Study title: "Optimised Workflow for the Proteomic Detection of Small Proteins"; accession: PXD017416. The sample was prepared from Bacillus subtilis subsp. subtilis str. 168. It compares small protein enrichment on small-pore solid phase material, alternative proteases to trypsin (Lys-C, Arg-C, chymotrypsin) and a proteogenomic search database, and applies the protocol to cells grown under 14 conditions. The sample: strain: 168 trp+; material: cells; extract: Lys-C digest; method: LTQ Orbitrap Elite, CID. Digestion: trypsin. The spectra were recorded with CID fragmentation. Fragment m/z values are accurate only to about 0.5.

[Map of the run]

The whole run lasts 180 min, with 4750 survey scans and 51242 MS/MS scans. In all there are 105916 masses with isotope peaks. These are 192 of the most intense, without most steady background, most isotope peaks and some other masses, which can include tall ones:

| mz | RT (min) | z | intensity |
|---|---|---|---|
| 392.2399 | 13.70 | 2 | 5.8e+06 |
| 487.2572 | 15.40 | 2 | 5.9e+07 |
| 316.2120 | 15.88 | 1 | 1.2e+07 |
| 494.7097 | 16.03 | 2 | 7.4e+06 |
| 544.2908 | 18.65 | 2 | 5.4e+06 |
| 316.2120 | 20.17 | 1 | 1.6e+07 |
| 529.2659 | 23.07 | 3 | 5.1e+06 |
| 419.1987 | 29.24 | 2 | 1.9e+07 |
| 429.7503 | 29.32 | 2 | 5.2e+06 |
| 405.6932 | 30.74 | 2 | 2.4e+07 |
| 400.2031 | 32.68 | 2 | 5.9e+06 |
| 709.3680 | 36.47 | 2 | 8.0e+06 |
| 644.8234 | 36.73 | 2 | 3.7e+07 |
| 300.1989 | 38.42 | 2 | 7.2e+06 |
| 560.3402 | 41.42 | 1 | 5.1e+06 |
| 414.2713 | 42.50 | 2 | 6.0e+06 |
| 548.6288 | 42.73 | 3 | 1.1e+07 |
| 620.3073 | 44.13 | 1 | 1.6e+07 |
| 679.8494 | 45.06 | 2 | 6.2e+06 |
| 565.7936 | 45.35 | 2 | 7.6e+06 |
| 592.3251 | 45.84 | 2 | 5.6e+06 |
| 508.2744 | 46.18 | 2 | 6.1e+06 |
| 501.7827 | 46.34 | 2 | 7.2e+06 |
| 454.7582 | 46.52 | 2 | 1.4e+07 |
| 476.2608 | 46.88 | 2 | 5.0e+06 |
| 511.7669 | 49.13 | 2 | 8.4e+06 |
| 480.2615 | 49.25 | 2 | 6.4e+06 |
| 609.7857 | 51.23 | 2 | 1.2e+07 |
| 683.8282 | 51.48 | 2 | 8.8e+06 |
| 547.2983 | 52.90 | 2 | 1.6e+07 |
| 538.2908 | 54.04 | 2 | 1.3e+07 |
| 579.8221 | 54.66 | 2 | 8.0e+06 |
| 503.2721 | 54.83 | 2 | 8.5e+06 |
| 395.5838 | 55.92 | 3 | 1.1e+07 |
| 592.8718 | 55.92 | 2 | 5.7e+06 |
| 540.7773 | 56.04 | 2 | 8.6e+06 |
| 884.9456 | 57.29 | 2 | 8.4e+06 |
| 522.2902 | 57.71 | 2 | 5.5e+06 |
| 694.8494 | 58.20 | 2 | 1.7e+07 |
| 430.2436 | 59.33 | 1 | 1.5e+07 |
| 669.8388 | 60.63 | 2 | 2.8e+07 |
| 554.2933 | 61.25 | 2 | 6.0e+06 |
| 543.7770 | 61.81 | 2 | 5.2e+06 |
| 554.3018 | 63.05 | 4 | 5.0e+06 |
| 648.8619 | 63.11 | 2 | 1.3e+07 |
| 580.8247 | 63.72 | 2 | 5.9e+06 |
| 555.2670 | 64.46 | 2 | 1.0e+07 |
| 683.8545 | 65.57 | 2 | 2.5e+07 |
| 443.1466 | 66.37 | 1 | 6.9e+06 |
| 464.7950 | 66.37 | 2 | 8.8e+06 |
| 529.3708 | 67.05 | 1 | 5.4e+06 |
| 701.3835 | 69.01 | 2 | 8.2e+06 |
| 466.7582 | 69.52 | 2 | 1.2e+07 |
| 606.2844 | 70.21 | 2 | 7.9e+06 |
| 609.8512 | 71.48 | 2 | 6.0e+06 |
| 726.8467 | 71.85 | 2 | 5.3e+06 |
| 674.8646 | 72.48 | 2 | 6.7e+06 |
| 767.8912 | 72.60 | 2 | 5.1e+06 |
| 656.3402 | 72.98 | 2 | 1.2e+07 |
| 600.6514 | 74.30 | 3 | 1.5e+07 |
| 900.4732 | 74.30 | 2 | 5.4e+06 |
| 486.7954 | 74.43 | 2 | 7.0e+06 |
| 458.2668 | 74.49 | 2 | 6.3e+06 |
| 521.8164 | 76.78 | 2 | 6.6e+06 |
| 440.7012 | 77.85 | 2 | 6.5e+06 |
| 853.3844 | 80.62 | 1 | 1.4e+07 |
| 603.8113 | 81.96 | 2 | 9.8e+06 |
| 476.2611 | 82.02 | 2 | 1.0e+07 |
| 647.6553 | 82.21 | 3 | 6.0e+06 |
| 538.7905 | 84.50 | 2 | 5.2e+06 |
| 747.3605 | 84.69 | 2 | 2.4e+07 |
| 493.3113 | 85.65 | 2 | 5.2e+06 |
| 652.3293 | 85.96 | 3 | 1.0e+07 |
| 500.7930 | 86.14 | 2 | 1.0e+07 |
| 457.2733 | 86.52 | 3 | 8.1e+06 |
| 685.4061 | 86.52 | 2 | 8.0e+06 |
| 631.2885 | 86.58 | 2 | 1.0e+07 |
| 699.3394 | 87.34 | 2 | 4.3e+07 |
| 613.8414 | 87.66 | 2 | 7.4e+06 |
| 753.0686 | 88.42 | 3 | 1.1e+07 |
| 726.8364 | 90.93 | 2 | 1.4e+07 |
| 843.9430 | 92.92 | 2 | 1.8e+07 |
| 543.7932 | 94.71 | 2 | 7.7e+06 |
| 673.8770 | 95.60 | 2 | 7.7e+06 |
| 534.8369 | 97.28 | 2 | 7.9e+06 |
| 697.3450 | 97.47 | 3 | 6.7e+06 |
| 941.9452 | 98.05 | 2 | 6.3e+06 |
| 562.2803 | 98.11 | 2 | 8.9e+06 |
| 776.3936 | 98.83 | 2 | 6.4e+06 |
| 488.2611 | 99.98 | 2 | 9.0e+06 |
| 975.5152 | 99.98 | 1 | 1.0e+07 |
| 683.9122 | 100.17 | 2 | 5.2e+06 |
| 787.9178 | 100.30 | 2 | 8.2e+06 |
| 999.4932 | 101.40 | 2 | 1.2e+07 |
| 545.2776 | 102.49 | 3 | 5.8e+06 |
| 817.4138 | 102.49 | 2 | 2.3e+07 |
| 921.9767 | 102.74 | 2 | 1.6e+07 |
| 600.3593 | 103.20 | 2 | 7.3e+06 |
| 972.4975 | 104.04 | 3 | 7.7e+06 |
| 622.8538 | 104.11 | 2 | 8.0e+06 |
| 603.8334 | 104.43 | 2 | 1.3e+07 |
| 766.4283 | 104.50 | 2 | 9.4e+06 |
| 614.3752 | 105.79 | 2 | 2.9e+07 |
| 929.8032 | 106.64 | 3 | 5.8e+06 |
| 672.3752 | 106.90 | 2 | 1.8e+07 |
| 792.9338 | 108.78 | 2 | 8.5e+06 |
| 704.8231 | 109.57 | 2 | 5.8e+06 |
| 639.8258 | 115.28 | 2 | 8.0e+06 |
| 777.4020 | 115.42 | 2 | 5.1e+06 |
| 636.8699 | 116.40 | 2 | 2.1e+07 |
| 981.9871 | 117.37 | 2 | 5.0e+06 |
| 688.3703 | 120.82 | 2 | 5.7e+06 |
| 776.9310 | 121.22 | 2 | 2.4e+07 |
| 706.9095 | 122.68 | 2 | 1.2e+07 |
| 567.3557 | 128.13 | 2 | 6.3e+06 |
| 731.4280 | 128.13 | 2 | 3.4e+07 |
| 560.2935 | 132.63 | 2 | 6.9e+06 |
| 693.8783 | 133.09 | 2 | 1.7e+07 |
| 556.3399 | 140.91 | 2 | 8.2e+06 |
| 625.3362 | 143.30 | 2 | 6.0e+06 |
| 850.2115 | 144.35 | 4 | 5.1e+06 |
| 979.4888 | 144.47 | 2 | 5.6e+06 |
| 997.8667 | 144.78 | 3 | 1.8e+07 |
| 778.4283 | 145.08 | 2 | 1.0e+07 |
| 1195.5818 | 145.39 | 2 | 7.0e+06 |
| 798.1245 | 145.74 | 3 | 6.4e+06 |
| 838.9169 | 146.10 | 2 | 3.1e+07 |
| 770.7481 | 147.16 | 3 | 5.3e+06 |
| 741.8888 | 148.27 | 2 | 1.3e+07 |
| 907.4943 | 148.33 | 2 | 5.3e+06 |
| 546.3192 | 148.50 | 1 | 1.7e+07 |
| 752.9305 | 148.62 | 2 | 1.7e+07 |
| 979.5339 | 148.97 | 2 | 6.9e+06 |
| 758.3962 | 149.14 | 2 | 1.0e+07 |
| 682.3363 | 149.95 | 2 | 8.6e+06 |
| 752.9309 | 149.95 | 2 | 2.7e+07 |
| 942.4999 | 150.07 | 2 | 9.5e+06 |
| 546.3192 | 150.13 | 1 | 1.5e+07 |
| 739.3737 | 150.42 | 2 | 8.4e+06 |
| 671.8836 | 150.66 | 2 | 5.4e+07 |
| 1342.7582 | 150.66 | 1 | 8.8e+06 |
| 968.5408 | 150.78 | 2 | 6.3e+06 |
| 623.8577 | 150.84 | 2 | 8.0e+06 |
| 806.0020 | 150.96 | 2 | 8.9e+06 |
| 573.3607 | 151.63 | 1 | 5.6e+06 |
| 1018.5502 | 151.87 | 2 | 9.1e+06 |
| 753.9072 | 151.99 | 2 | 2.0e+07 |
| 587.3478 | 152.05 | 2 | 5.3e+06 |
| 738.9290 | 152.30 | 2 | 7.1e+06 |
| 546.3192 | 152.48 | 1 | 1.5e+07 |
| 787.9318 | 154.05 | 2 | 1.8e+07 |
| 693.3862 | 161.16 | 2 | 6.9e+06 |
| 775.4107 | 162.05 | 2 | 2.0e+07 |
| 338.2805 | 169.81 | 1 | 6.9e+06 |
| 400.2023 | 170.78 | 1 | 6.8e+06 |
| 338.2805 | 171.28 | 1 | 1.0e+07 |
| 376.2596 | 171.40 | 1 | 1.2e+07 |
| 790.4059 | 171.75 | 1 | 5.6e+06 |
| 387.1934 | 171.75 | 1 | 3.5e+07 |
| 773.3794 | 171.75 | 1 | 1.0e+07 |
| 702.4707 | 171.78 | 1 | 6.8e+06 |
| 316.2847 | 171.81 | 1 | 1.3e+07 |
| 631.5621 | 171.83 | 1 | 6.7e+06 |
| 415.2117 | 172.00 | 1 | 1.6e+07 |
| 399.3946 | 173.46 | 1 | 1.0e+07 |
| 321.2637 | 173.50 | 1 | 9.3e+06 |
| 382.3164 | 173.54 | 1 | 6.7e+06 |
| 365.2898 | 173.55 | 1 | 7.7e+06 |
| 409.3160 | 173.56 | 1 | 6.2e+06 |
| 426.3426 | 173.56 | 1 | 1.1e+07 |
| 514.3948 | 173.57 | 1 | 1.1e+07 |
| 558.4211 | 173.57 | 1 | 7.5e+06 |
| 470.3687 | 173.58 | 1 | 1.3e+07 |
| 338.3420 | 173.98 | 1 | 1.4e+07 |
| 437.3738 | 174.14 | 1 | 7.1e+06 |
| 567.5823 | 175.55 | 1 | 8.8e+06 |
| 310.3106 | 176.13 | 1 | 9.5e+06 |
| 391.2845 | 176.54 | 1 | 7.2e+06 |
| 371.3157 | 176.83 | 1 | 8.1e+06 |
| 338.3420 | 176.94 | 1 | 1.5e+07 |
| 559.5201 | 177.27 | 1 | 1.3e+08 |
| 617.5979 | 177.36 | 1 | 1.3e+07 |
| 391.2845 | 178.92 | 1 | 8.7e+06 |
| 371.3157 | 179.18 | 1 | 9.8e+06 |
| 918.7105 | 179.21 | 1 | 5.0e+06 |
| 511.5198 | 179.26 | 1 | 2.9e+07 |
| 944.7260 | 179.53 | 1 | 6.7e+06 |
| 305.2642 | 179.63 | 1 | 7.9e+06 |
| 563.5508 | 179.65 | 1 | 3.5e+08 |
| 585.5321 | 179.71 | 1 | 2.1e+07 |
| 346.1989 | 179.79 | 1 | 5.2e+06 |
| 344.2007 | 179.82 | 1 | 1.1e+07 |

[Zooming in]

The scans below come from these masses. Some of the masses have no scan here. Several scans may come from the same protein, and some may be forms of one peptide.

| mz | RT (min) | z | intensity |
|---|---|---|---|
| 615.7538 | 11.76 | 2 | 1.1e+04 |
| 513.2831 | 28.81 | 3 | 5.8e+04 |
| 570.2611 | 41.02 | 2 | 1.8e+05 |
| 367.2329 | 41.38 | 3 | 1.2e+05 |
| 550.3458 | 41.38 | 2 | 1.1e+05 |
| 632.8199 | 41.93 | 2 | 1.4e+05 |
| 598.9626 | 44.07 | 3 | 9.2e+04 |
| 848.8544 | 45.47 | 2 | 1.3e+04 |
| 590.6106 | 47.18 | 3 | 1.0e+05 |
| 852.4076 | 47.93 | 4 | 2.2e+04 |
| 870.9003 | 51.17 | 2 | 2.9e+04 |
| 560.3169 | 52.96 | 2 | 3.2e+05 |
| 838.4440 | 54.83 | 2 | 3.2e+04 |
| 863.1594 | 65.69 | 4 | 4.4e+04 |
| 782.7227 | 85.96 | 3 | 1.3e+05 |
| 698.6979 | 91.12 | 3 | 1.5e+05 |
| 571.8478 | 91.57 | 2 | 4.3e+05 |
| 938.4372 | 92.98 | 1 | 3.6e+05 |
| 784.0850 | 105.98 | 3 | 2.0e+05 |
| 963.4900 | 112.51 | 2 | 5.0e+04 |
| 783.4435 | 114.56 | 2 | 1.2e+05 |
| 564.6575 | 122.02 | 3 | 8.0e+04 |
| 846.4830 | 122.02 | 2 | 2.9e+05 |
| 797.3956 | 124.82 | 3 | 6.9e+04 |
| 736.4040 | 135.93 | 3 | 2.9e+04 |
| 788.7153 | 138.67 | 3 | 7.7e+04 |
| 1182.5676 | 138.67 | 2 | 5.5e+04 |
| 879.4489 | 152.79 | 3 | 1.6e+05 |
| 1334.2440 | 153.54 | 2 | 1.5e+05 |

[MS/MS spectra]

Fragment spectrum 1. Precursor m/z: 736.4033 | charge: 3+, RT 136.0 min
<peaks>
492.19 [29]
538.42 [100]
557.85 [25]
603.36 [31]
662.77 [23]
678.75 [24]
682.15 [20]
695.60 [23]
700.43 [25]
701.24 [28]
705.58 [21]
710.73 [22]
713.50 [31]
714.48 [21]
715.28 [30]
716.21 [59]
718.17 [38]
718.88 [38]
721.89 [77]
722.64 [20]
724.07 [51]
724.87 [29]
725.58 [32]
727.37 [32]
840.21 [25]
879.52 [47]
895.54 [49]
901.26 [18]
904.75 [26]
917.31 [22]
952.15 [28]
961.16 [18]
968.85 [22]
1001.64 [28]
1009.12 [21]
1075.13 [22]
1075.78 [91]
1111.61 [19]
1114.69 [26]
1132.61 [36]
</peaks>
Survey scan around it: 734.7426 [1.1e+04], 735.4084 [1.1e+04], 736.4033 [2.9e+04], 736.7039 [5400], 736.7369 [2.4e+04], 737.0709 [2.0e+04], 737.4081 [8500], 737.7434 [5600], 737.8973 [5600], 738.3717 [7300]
Match: [Carbamyl]-TGEGKTLTSTLPVYLNALTGK [25%] or TGEGK[Carbamyl]TLTSTLPVYLNALTGK [10%]
Protein: Protein translocase subunit SecA (secA, P28366), if the peptide is right
Peaks accounted for (best match): y10(2+) at 538.42, b11-H2O(2+) at 557.85, y6 at 603.36, y8 at 879.52, b17(2+) at 895.54, b18(2+) at 952.15, y10 at 1075.78, b11 at 1132.61

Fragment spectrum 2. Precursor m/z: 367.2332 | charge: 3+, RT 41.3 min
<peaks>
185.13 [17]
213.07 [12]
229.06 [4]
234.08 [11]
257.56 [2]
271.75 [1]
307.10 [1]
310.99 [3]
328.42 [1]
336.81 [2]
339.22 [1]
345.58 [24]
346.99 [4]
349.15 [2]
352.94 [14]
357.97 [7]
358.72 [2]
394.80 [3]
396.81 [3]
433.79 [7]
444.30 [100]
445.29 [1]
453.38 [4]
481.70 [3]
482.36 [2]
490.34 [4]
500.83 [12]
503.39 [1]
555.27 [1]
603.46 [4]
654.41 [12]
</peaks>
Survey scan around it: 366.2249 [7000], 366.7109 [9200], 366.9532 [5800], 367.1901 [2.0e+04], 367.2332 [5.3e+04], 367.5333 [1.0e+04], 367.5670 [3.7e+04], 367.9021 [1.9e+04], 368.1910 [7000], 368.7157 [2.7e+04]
Match: VIVLRAVDSK [99%]
Protein: Protein translocase subunit SecA (secA, P28366)
Peaks accounted for: a2 at 185.13, b2 at 213.07, y2 at 234.08, y3 at 349.15, y7(2+) at 394.80, b8(2+) at 433.79, y8(2+) at 444.30, y9(2+) at 500.83

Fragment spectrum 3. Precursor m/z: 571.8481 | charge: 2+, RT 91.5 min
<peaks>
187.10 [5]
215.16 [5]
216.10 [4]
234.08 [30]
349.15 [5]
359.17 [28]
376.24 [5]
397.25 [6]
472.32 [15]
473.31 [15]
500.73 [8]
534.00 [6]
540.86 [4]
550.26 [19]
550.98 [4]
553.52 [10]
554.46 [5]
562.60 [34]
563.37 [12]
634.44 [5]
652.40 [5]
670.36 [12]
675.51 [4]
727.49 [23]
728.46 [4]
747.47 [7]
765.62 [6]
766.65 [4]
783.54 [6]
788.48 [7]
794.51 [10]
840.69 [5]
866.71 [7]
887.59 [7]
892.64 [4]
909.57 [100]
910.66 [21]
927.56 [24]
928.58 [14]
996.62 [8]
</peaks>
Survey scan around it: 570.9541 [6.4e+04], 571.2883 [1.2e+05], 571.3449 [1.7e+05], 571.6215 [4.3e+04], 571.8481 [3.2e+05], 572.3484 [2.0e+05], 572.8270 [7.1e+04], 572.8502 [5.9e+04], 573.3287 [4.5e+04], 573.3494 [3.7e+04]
Match: [Carbamyl]-VIVLRAVDSK [90%]
Protein: Protein translocase subunit SecA (secA, P28366)
Peaks accounted for: y2 at 234.08, y3 at 349.15, precursor-H2O(2+) at 562.60, y6 at 675.51, y7 at 788.48, b7 at 794.51, y8 at 887.59, b8-NH3 at 892.64, b8 at 909.57, b8 isotope at 910.66, b9 at 996.62

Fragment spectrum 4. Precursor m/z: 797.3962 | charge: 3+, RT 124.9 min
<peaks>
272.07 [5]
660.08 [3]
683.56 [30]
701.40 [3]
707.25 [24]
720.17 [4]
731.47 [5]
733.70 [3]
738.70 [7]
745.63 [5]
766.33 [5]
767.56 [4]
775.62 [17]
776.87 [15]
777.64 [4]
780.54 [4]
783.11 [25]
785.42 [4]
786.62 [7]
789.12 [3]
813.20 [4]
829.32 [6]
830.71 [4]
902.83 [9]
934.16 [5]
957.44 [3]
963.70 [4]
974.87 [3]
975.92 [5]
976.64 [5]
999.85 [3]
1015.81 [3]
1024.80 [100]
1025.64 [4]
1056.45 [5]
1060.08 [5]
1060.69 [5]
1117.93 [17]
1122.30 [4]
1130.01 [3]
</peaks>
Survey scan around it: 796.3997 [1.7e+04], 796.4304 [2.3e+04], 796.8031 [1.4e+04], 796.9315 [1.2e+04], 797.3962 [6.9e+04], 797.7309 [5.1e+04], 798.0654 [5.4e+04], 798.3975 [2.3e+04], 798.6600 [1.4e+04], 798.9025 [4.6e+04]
Match: [Carbamyl]-LDAPFFAFHDRDIAPEGSTLK [80%]
Protein: Xylose isomerase (xylA, P0CI80), if the peptide is right
Peaks accounted for: b2 at 272.07, y18(3+) at 683.56, y19(3+) at 707.25, y13(2+) at 720.17, y7 at 731.47, y16(2+) at 902.83, y17(2+) at 975.92, y18(2+) at 1024.80, y19(2+) at 1060.08, y20(2+) at 1117.93

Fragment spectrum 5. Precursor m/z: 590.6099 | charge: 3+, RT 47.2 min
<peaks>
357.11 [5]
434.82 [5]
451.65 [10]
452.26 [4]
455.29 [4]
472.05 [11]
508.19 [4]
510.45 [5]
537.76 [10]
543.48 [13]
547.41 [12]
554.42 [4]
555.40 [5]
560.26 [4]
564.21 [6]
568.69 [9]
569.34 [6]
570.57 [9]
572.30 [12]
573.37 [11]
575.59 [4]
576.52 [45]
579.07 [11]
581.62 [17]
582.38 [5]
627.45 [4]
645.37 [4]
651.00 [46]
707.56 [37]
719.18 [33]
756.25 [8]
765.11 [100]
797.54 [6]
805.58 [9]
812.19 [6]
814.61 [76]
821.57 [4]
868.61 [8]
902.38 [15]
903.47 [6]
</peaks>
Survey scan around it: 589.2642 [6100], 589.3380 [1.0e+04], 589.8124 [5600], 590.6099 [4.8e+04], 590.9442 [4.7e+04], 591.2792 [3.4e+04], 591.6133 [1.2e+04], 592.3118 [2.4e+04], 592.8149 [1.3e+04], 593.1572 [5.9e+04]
Match: [Carbamyl]-VVDIGRNAPC[Carbamidomethyl]HC[Carbamidomethyl]GSGK [85%]
Protein: Protein translocase subunit SecA (secA, P28366)
Peaks accounted for: b8(2+) at 434.82, y8(2+) at 451.65, y13(3+) at 472.05, y5 at 508.19, y15(3+) at 543.48, y6-H2O at 627.45, y6 at 645.37, y12(2+) at 651.00, y13(2+) at 707.56, y14(2+) at 765.11, b7 at 797.54, y7 or y15-H2O(2+) at 805.58, y15(2+) at 814.61, b8 at 868.61, y8 at 902.38, y8 isotope at 903.47

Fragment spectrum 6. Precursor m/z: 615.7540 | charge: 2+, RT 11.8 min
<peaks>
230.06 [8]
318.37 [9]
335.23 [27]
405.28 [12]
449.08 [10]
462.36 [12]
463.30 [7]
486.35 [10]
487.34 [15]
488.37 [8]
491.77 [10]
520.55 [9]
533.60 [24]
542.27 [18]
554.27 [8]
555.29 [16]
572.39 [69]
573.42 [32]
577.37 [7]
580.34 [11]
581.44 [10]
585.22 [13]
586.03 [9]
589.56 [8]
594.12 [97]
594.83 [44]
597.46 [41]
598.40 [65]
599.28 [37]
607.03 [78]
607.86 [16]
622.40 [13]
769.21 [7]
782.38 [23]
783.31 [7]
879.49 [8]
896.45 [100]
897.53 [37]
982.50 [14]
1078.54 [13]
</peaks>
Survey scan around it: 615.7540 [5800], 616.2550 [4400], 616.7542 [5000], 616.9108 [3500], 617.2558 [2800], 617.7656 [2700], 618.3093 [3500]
Match: [Carbamyl]-YKNC[Carbamidomethyl]C[Carbamidomethyl]GRTE [75%] or YK[Carbamyl]NC[Carbamidomethyl]C[Carbamidomethyl]GRTE [10%]
Protein: Protein translocase subunit SecA (secA, P28366)
Peaks accounted for (best match): b2-NH3 at 318.37, b2 at 335.23, y3 at 405.28, y4 at 462.36, b7(2+) at 491.77, b8(2+) at 542.27, precursor-H2O(2+) at 607.03, y5 at 622.40, b5 at 769.21, y6 at 782.38, y6 isotope at 783.31, y7-NH3 at 879.49, y7 at 896.45, y7 isotope at 897.53, b7 at 982.50

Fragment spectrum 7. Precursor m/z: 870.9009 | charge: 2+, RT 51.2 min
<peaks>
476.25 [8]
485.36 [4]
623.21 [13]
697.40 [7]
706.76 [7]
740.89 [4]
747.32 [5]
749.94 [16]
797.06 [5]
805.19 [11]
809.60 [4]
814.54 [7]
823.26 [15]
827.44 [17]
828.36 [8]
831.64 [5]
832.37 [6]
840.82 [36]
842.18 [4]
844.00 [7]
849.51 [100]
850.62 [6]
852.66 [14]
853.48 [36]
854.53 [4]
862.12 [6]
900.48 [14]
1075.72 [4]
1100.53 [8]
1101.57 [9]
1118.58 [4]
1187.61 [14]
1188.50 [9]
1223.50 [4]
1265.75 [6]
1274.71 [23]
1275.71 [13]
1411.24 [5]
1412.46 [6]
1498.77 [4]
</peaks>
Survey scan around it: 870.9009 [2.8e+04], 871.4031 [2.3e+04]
Match: [Carbamyl]-AQSHSSSINYFGSANK [80%]
Protein: Xylose isomerase (xylA, P0CI80), if the peptide is right
Peaks accounted for: y5 at 476.25, b6-H2O or y6 at 623.21, y14(2+) at 749.94, b8-H2O at 823.26, precursor-H2O(2+) at 862.12, y8 at 900.48, y10 at 1100.53, b10-NH3 at 1101.57, b10 at 1118.58, y11 at 1187.61, y11 isotope at 1188.50, b11 at 1265.75, y12 at 1274.71, y12 isotope at 1275.71, y14 at 1498.77

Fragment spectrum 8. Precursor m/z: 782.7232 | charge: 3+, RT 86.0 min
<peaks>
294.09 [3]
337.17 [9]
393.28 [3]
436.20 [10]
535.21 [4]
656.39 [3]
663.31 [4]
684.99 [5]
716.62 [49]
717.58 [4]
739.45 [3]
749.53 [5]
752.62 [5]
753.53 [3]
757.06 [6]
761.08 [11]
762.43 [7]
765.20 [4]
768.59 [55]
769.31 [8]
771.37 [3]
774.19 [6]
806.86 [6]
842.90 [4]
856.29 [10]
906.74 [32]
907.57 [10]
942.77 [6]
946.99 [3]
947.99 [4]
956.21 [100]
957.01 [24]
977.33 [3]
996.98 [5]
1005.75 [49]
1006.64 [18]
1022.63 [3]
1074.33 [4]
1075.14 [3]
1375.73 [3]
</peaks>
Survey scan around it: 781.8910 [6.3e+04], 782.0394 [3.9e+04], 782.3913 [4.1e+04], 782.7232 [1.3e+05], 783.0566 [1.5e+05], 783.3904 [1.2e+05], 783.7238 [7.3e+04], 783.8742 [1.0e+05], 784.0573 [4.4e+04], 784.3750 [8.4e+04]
Match: [Carbamyl]-GVHVVTVNEYLASRDAEQMGK [80%]
Protein: Protein translocase subunit SecA (secA, P28366), if the peptide is right
Peaks accounted for: b3 at 337.17, b4 at 436.20, b5 at 535.21, y12(2+) at 684.99, y19(3+) at 716.62, y15(2+) at 856.29, y16(2+) at 906.74, b17(2+) at 942.77, y17-H2O(2+) at 946.99, y17(2+) at 956.21, y18(2+) at 1005.75

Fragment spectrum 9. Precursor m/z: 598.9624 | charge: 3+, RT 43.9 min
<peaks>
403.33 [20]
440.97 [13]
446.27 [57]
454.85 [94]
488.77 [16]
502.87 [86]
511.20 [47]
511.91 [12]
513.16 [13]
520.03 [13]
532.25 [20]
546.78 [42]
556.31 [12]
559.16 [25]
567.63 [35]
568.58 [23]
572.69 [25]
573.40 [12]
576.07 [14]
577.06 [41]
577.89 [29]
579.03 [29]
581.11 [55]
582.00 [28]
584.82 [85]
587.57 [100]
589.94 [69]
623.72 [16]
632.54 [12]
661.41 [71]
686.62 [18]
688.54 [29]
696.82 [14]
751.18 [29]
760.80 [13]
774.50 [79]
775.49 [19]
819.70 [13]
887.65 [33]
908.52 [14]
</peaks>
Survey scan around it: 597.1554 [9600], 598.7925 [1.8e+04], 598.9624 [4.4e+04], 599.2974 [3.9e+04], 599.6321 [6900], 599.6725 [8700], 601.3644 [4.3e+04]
Match: [Carbamyl]-NHEREAQIIEEAGQK [80%]
Protein: Protein translocase subunit SecA (secA, P28366), if the peptide is right
Peaks accounted for: y4 at 403.33, b7(2+) at 454.85, b8(2+) at 511.20, y5 at 532.25, y14(3+) at 546.78, b10(2+) at 632.54, y6 at 661.41, y12(2+) at 686.62, b11(2+) at 696.82, y13(2+) at 751.18, b13(2+) at 760.80, y7 at 774.50, y7 isotope at 775.49, y14(2+) at 819.70, y8 at 887.65, b7 at 908.52

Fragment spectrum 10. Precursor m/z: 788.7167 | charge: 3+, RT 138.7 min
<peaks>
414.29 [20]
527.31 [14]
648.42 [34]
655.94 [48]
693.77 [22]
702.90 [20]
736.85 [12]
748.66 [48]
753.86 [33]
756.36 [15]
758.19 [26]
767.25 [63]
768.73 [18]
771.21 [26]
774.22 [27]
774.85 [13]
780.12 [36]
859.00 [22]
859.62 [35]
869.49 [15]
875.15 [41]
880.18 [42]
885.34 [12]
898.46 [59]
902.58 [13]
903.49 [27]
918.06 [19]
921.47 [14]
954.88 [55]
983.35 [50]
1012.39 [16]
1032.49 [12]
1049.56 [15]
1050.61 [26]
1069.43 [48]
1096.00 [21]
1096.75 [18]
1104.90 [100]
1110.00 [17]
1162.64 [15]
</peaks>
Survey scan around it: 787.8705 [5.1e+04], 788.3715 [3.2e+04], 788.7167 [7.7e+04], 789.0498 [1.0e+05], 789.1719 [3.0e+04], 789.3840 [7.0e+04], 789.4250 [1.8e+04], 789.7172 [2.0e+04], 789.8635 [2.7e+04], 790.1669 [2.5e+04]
Match: [Carbamyl]-IANDIDAIRGDYENLSDDALK [85%]
Protein: Protein translocase subunit SecA (secA, P28366)
Peaks accounted for: y6 at 648.42, y13(2+) at 748.66, b7 at 756.36, b15(2+) at 859.00, b8 at 869.49, y8 at 875.15, b16(2+) at 902.58, y17(2+) at 954.88, y18(2+) at 1012.39, y19(2+) at 1069.43, y20(2+) at 1104.90, b20(2+) at 1110.00

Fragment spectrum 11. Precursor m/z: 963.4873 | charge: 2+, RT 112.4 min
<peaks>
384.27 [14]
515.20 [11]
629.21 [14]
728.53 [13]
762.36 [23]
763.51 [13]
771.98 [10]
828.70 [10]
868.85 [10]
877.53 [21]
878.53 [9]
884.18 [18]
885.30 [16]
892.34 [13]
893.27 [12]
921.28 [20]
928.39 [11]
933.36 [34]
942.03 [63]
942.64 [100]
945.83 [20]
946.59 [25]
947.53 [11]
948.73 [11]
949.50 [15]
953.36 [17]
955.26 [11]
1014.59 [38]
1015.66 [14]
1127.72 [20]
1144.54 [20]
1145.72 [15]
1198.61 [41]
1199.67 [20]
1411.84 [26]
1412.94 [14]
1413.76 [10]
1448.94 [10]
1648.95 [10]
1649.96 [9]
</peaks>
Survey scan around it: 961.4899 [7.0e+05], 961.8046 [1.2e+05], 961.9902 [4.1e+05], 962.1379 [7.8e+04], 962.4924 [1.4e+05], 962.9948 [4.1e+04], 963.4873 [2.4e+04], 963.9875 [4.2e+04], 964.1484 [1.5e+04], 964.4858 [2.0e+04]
Match: [Carbamyl]-VQLMGGVALHDGNIAEMK [90%]
Protein: Protein translocase subunit SecA (secA, P28366)
Peaks accounted for: b3 at 384.27, b4 at 515.20, b6 at 629.21, b7 at 728.53, y7 at 762.36, y7 isotope at 763.51, y15(2+) at 771.98, y16(2+) at 828.70, y8 at 877.53, y8 isotope at 878.53, y9 at 1014.59, y9 isotope at 1015.66, y10 at 1127.72, y11 at 1198.61, y11 isotope at 1199.67, y14 at 1411.84, y14 isotope at 1412.94, b14 at 1448.94, b16 at 1648.95, b16 isotope at 1649.96

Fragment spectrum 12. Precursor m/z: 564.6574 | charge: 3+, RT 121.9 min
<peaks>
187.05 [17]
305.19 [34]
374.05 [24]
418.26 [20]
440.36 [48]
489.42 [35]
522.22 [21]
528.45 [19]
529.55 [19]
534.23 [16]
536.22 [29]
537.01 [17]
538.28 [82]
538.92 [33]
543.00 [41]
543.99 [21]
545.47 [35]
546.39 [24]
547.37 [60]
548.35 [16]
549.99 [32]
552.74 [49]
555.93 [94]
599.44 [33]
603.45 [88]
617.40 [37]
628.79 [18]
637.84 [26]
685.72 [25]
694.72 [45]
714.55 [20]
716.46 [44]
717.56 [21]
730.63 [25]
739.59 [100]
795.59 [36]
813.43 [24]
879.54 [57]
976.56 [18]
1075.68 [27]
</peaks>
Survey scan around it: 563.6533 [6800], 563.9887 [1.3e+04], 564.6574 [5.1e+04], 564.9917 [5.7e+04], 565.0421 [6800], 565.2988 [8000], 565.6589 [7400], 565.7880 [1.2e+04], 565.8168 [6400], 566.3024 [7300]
Match: TLTSTLPVYLNALTGK [99%]
Protein: Protein translocase subunit SecA (secA, P28366)
Peaks accounted for: y3 at 305.19, y4 at 418.26, y8(2+) at 440.36, y5 at 489.42, y10(2+) at 538.28, b10(2+) at 545.47, y6 at 603.45, b6 at 617.40, b12(2+) at 637.84, b13-H2O(2+) at 685.72, b13(2+) at 694.72, b7 at 714.55, y7 at 716.46, y7 isotope at 717.56, y14-H2O(2+) at 730.63, y14(2+) at 739.59, b8 at 813.43, y8 at 879.54, b9 at 976.56, y10 at 1075.68

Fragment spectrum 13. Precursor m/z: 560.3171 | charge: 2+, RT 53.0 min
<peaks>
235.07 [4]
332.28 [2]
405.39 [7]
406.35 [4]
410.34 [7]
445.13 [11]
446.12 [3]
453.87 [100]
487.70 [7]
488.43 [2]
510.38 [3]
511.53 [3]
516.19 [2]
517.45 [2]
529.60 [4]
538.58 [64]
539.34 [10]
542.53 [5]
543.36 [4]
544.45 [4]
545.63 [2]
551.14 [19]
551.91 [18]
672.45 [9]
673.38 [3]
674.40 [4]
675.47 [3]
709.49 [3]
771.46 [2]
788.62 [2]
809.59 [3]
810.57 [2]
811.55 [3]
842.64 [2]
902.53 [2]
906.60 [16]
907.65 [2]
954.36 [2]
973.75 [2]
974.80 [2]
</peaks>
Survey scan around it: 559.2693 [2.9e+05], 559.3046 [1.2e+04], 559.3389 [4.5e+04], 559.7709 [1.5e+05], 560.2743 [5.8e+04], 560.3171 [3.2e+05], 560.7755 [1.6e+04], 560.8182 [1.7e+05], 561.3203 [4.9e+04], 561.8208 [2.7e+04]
Match: [Carbamyl]-GIPHQVLNAK [80%]
Protein: Protein translocase subunit SecA (secA, P28366), if the peptide is right
Peaks accounted for: y3 at 332.28, y7(2+) at 405.39, y8(2+) at 453.87, y9(2+) at 510.38, precursor-H2O(2+) at 551.14, y6 at 672.45, y6 isotope at 673.38, b6 at 675.47, b7-NH3 at 771.46, b7 at 788.62, y7 at 809.59, y7 isotope at 810.57, b8 at 902.53, y8 at 906.60, y8 isotope at 907.65

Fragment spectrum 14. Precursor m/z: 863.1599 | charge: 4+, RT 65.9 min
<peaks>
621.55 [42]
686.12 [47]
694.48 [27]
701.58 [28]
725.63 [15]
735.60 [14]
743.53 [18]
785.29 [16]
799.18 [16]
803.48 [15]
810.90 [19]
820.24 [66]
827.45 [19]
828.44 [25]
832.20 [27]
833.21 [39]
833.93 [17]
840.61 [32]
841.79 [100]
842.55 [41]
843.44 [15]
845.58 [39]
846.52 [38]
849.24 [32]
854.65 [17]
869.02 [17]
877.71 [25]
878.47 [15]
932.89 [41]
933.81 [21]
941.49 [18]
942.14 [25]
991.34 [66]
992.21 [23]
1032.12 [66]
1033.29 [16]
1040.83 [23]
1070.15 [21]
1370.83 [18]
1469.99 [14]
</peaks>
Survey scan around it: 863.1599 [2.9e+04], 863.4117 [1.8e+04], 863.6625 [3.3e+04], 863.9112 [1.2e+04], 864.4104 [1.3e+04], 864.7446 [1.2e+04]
Match: no reliable match

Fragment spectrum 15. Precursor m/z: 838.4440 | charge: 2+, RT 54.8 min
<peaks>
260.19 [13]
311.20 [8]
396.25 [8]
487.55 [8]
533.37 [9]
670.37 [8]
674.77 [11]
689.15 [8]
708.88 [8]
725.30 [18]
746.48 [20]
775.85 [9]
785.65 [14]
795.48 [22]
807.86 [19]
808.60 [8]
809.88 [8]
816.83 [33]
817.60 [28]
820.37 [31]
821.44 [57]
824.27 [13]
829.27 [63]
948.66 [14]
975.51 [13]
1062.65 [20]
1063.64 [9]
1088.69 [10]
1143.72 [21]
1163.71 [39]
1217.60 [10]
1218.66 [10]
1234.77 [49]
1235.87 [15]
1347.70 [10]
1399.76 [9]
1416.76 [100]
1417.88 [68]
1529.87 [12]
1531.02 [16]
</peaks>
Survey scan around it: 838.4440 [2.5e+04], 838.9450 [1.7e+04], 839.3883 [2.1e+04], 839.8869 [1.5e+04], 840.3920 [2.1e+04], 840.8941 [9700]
Match: GAVTIATNMAGRGTDIK [99%]
Protein: Protein translocase subunit SecA (secA, P28366)
Peaks accounted for: y2 at 260.19, b4-H2O at 311.20, y5 at 533.37, y13(2+) at 674.77, b15(2+) at 708.88, y14(2+) at 725.30, y7 at 746.48, precursor-H2O(2+) at 829.27, y9 at 948.66, y10 at 1062.65, y10 isotope at 1063.64, b12 at 1143.72, y11 at 1163.71, y12-NH3 at 1217.60, y12-NH3 isotope at 1218.66, y12 at 1234.77, y12 isotope at 1235.87, y13 at 1347.70, b15-NH3 at 1399.76, b15 at 1416.76, b15 isotope at 1417.88, b16 at 1529.87

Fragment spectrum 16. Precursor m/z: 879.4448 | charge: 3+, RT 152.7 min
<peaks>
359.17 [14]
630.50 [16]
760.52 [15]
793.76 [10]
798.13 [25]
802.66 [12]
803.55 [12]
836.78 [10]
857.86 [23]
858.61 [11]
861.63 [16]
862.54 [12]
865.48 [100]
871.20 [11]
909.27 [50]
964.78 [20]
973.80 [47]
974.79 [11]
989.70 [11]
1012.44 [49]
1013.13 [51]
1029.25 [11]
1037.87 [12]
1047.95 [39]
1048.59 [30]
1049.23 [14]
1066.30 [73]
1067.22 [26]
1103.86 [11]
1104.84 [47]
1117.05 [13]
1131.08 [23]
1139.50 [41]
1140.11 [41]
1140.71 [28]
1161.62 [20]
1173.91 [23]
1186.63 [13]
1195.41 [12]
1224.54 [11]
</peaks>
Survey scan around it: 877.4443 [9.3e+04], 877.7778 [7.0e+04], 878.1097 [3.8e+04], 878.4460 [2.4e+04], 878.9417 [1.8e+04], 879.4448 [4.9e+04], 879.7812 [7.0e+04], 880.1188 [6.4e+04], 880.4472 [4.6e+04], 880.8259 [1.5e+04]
Match: [Carbamyl]-SDIFGKEPDEMLELIMDRIITK [35%]
Protein: Protein translocase subunit SecA (secA, P28366), if the peptide is right
Peaks accounted for: b3 at 359.17, y5 at 630.50, y20(3+) at 798.13, y15(2+) at 909.27, y16-H2O(2+) at 964.78, y16(2+) at 973.80, y8 at 989.70, y17(2+) at 1037.87, y18(2+) at 1066.30, y19(2+) at 1139.50, b10 at 1161.62, b20(2+) at 1195.41

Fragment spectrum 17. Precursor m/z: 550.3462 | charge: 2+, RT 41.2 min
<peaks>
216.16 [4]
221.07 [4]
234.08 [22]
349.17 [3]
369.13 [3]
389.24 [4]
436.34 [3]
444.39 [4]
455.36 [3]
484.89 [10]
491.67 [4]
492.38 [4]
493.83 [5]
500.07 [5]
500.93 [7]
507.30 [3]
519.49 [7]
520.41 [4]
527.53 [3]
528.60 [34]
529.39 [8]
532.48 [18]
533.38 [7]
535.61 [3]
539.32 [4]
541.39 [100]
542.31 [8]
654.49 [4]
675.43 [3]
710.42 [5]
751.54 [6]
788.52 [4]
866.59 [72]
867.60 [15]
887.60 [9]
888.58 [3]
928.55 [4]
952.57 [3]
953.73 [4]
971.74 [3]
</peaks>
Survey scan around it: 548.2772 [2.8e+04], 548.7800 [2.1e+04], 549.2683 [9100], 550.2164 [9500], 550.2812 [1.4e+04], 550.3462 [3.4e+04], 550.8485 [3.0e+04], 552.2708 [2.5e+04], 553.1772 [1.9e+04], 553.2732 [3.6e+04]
Same neutral mass as scan 2, at another charge and at about the same time. Recurring here: scan 2's y2, y3, y8(2+) and y9(2+).
Match: VIVLRAVDSK [99%]
Protein: Protein translocase subunit SecA (secA, P28366)
Peaks accounted for: y2-H2O at 216.16, y2 at 234.08, y3 at 349.17, y8(2+) at 444.39, y9(2+) at 500.93, y5 at 519.49, precursor-H2O(2+) at 541.39, y6 at 675.43, b7 at 751.54, y7 at 788.52, b8 at 866.59, b8 isotope at 867.60, y8 at 887.60, y8 isotope at 888.58, b9 at 953.73

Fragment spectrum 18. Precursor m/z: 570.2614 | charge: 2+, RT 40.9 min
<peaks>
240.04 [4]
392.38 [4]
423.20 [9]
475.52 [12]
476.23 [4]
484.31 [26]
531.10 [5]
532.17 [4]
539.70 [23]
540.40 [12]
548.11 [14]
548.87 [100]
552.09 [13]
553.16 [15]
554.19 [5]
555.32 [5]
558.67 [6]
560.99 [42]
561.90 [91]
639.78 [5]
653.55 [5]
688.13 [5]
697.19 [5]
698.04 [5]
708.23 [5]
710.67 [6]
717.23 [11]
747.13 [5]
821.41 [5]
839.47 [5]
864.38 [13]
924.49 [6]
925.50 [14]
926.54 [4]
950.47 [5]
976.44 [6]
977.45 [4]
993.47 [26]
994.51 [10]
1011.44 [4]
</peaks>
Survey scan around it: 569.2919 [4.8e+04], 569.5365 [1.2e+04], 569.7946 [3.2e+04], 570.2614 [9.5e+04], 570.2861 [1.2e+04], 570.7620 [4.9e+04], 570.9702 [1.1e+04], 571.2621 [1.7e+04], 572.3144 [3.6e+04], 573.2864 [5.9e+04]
Match: [Carbamyl]-EQMREFEK [85%]
Protein: Protein translocase subunit SecA (secA, P28366)
Peaks accounted for: y3 at 423.20, y7(2+) at 484.31, y4 at 552.09, precursor-H2O(2+) at 560.99, y5 at 708.23, b5 at 717.23, y6-H2O at 821.41, y6 at 839.47, b6 at 864.38, y7-NH3 at 950.47, b7-NH3 at 976.44, b7-NH3 isotope at 977.45, b7 at 993.47, b7 isotope at 994.51

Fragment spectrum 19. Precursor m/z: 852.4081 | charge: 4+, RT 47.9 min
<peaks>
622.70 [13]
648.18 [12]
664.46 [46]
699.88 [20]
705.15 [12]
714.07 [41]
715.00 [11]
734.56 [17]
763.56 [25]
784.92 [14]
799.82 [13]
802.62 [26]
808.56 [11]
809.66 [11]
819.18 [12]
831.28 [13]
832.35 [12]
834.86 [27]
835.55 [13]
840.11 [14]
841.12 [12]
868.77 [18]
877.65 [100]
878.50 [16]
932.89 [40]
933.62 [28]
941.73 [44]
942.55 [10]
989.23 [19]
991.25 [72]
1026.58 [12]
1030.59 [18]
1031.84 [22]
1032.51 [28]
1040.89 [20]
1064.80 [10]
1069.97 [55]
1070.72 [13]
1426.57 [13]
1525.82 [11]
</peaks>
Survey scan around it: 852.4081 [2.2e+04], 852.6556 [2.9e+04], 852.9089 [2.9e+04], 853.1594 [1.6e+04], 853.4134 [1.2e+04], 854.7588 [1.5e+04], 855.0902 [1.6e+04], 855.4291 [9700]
Match: AEIENNLEREEVVQGQTTAHQPQEGDDNKK [90%]
Protein: Protein translocase subunit SecA (secA, P28366)
Peaks accounted for: b11(2+) at 664.46, b12(2+) at 714.07, y13(2+) at 734.56, b13(2+) at 763.56, y15-H2O(2+) at 840.11, y16(2+) at 877.65, y8 at 933.62, y17(2+) at 941.73, y26(3+) at 989.23, y18(2+) at 991.25, y9 at 1030.59, y19(2+) at 1040.89, y28(3+) at 1069.97, b13 at 1525.82

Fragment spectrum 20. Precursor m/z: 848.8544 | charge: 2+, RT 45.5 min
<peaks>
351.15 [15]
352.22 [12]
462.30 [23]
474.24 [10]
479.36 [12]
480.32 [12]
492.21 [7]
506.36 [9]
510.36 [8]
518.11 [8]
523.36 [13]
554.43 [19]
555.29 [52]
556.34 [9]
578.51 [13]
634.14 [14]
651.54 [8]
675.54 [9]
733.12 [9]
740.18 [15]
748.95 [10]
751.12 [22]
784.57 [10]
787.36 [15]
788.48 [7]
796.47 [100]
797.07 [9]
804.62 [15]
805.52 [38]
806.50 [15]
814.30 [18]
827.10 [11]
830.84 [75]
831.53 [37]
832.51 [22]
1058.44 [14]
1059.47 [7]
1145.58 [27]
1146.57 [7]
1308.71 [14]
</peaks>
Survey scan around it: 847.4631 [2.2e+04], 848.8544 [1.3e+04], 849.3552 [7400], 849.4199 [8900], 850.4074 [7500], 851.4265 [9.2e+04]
Match: SLSTYSDEYQSC[Carbamidomethyl]EK [99%]
Protein: ClpXP adapter protein SpxH (spxH, O31606)
Peaks accounted for: y4-NH3 at 506.36, y4 at 523.36, y5 at 651.54, y12(2+) at 748.95, y6-H2O or y13-H2O(2+) at 796.47, y13(2+) at 805.52, y6 at 814.30, y8 at 1058.44, y8 isotope at 1059.47, y9 at 1145.58, y10 at 1308.71

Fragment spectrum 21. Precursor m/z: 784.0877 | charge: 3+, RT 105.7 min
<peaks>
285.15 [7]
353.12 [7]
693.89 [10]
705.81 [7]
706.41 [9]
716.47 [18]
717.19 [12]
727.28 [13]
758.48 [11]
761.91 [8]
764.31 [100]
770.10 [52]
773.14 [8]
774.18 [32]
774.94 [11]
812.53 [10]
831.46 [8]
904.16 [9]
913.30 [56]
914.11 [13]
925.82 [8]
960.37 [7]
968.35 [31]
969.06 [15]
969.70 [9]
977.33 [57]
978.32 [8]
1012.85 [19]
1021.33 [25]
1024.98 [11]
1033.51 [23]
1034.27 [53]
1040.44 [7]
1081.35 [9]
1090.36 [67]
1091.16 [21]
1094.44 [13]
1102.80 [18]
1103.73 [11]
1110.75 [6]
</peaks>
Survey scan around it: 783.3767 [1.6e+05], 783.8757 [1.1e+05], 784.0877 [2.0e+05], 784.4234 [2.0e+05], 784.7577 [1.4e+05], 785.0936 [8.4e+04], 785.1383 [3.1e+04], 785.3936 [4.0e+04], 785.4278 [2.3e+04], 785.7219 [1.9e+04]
Match: [Carbamyl]-QLLQYDDVLRQQREVIYK [85%]
Protein: Protein translocase subunit SecA (secA, P28366)
Peaks accounted for: b2 at 285.15, y11(2+) at 716.47, y17(3+) at 727.28, y12(2+) at 774.18, y13(2+) at 831.46, y14-H2O(2+) at 904.16, y14(2+) at 913.30, y15(2+) at 977.33, b16(2+) at 1021.33, y16(2+) at 1033.51, y17(2+) at 1090.36, b17(2+) at 1102.80

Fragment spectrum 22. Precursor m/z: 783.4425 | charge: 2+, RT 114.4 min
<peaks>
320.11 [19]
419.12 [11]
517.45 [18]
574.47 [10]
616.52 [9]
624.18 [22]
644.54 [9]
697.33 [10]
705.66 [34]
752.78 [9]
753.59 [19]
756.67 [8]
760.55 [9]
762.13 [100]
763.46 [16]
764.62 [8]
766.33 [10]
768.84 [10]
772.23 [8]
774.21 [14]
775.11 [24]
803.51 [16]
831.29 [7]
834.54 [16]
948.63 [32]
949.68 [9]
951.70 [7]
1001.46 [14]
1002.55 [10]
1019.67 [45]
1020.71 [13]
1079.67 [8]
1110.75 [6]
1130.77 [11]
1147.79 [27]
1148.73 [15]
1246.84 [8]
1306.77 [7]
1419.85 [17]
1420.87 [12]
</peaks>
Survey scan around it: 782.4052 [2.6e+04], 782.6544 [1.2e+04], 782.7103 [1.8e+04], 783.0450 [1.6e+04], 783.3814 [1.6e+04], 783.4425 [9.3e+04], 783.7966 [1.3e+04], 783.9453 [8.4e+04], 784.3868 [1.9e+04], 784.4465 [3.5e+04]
Match: [Carbamyl]-LYVQANAFVRTLK [85%]
Protein: Protein translocase subunit SecA (secA, P28366)
Peaks accounted for: b2 at 320.11, y4 at 517.45, y10(2+) at 574.47, y5 at 616.52, y11(2+) at 624.18, y12(2+) at 705.66, y6 at 763.46, y6 isotope at 764.62, b7 at 803.51, y7 at 834.54, y8 at 948.63, y8 isotope at 949.68, y9 at 1019.67, y9 isotope at 1020.71, y10-NH3 at 1130.77, y10 at 1147.79, y10 isotope at 1148.73, y11 at 1246.84, b11 at 1306.77, b12 at 1419.85, b12 isotope at 1420.87

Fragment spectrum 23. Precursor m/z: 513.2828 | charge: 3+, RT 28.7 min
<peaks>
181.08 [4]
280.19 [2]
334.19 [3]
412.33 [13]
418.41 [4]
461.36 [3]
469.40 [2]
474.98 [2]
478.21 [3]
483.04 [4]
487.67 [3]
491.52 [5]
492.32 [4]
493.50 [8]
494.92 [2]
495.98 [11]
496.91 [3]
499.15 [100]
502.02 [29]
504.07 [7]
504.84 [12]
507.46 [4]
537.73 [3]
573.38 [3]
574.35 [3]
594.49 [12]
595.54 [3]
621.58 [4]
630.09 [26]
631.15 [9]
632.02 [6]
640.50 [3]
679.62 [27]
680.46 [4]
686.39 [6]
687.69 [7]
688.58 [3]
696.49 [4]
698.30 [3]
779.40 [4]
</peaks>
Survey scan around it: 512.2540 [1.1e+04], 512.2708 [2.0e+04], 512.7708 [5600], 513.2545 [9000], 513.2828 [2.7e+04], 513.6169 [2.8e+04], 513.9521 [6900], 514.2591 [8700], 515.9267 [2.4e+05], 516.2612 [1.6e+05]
Match: [Carbamyl]-HVALNHHINQALK [85%]
Protein: Protein translocase subunit SecA (secA, P28366)
Peaks accounted for: b1 at 181.08, b2 at 280.19, y7(2+) at 412.33, y5 at 573.38, y10(2+) at 594.49, y11(2+) at 630.09, y12(2+) at 679.62, y6 at 686.39, b12(2+) at 696.49

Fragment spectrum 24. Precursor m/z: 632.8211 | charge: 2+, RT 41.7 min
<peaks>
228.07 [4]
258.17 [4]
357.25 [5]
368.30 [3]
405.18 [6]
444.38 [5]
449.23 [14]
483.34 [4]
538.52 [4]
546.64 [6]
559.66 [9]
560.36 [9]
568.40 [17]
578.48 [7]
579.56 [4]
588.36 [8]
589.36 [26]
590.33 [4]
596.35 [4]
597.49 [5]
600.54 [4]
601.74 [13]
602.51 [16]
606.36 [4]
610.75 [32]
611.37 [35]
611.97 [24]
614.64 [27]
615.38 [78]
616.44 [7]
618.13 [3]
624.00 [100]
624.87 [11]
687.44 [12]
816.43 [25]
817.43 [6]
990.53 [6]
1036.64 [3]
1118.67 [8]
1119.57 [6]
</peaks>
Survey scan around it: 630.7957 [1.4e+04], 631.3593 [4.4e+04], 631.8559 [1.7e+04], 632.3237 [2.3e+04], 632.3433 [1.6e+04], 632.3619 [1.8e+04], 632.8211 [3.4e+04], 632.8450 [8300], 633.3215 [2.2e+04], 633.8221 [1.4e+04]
Match: [Carbamyl]-MVSRAVESSQK [75%]
Protein: Protein translocase subunit SecA (secA, P28366), if the peptide is right
Peaks accounted for: y2-NH3 at 258.17, y4 at 449.23, y5-H2O or a5 at 560.36, y5 at 578.48, b5 at 588.36, precursor-H2O(2+) at 624.00, b6 at 687.44, b7 at 816.43, b7 isotope at 817.43, b9 at 990.53, b10 at 1118.67, b10 isotope at 1119.57

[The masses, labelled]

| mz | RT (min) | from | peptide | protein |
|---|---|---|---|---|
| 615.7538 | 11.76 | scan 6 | [Carbamyl]-YKNC[Carbamidomethyl]C[Carbamidomethyl]GRTE (site uncertain) | secA |
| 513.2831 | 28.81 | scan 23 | [Carbamyl]-HVALNHHINQALK | secA |
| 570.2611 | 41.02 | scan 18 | [Carbamyl]-EQMREFEK | secA |
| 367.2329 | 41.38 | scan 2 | VIVLRAVDSK | secA |
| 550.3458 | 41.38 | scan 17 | VIVLRAVDSK | secA |
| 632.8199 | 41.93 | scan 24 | [Carbamyl]-MVSRAVESSQK (uncertain) | secA, if the peptide is right |
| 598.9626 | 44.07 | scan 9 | [Carbamyl]-NHEREAQIIEEAGQK (uncertain) | secA, if the peptide is right |
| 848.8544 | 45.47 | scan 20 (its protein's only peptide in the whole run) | SLSTYSDEYQSC[Carbamidomethyl]EK | spxH (rests on one peptide) |
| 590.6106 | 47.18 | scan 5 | [Carbamyl]-VVDIGRNAPC[Carbamidomethyl]HC[Carbamidomethyl]GSGK | secA |
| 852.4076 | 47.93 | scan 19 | AEIENNLEREEVVQGQTTAHQPQEGDDNKK | secA |
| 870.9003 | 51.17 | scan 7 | [Carbamyl]-AQSHSSSINYFGSANK (uncertain) | xylA, if the peptide is right |
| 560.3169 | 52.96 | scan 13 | [Carbamyl]-GIPHQVLNAK (uncertain) | secA, if the peptide is right |
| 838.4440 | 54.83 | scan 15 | GAVTIATNMAGRGTDIK | secA |
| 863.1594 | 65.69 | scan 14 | not assigned | - |
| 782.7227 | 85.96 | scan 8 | [Carbamyl]-GVHVVTVNEYLASRDAEQMGK (uncertain) | secA, if the peptide is right |
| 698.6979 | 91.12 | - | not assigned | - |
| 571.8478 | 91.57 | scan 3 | [Carbamyl]-VIVLRAVDSK | secA |
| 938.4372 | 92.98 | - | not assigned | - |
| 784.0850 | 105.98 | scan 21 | [Carbamyl]-QLLQYDDVLRQQREVIYK | secA |
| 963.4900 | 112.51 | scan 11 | [Carbamyl]-VQLMGGVALHDGNIAEMK | secA |
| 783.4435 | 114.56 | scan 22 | [Carbamyl]-LYVQANAFVRTLK | secA |
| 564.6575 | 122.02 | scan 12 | TLTSTLPVYLNALTGK | secA |
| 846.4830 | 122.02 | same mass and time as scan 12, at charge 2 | TLTSTLPVYLNALTGK | secA |
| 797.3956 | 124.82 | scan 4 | [Carbamyl]-LDAPFFAFHDRDIAPEGSTLK (uncertain) | xylA, if the peptide is right |
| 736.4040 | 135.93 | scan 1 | [Carbamyl]-TGEGKTLTSTLPVYLNALTGK (only a guess) | secA, if the peptide is right |
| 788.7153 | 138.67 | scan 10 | [Carbamyl]-IANDIDAIRGDYENLSDDALK | secA |
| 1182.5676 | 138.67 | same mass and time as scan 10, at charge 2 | [Carbamyl]-IANDIDAIRGDYENLSDDALK | secA |
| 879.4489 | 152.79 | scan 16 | [Carbamyl]-SDIFGKEPDEMLELIMDRIITK (only a guess) | secA, if the peptide is right |
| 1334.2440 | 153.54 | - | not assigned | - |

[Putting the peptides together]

- Scans 2, 3, 5, 6, 10, 11, 12, 15, 17, 18, 19, 21, 22 and 23: 12 peptides of Protein translocase subunit SecA (secA, P28366). These scans cover residues 22-42, 84-101, 107-122, 233-245, 283-295, 478-494, 595-612, 706-723, 778-807, 816-831 and 833-841 of its 841 residues. Scans 1, 8, 9, 13, 16 and 24 may belong here too.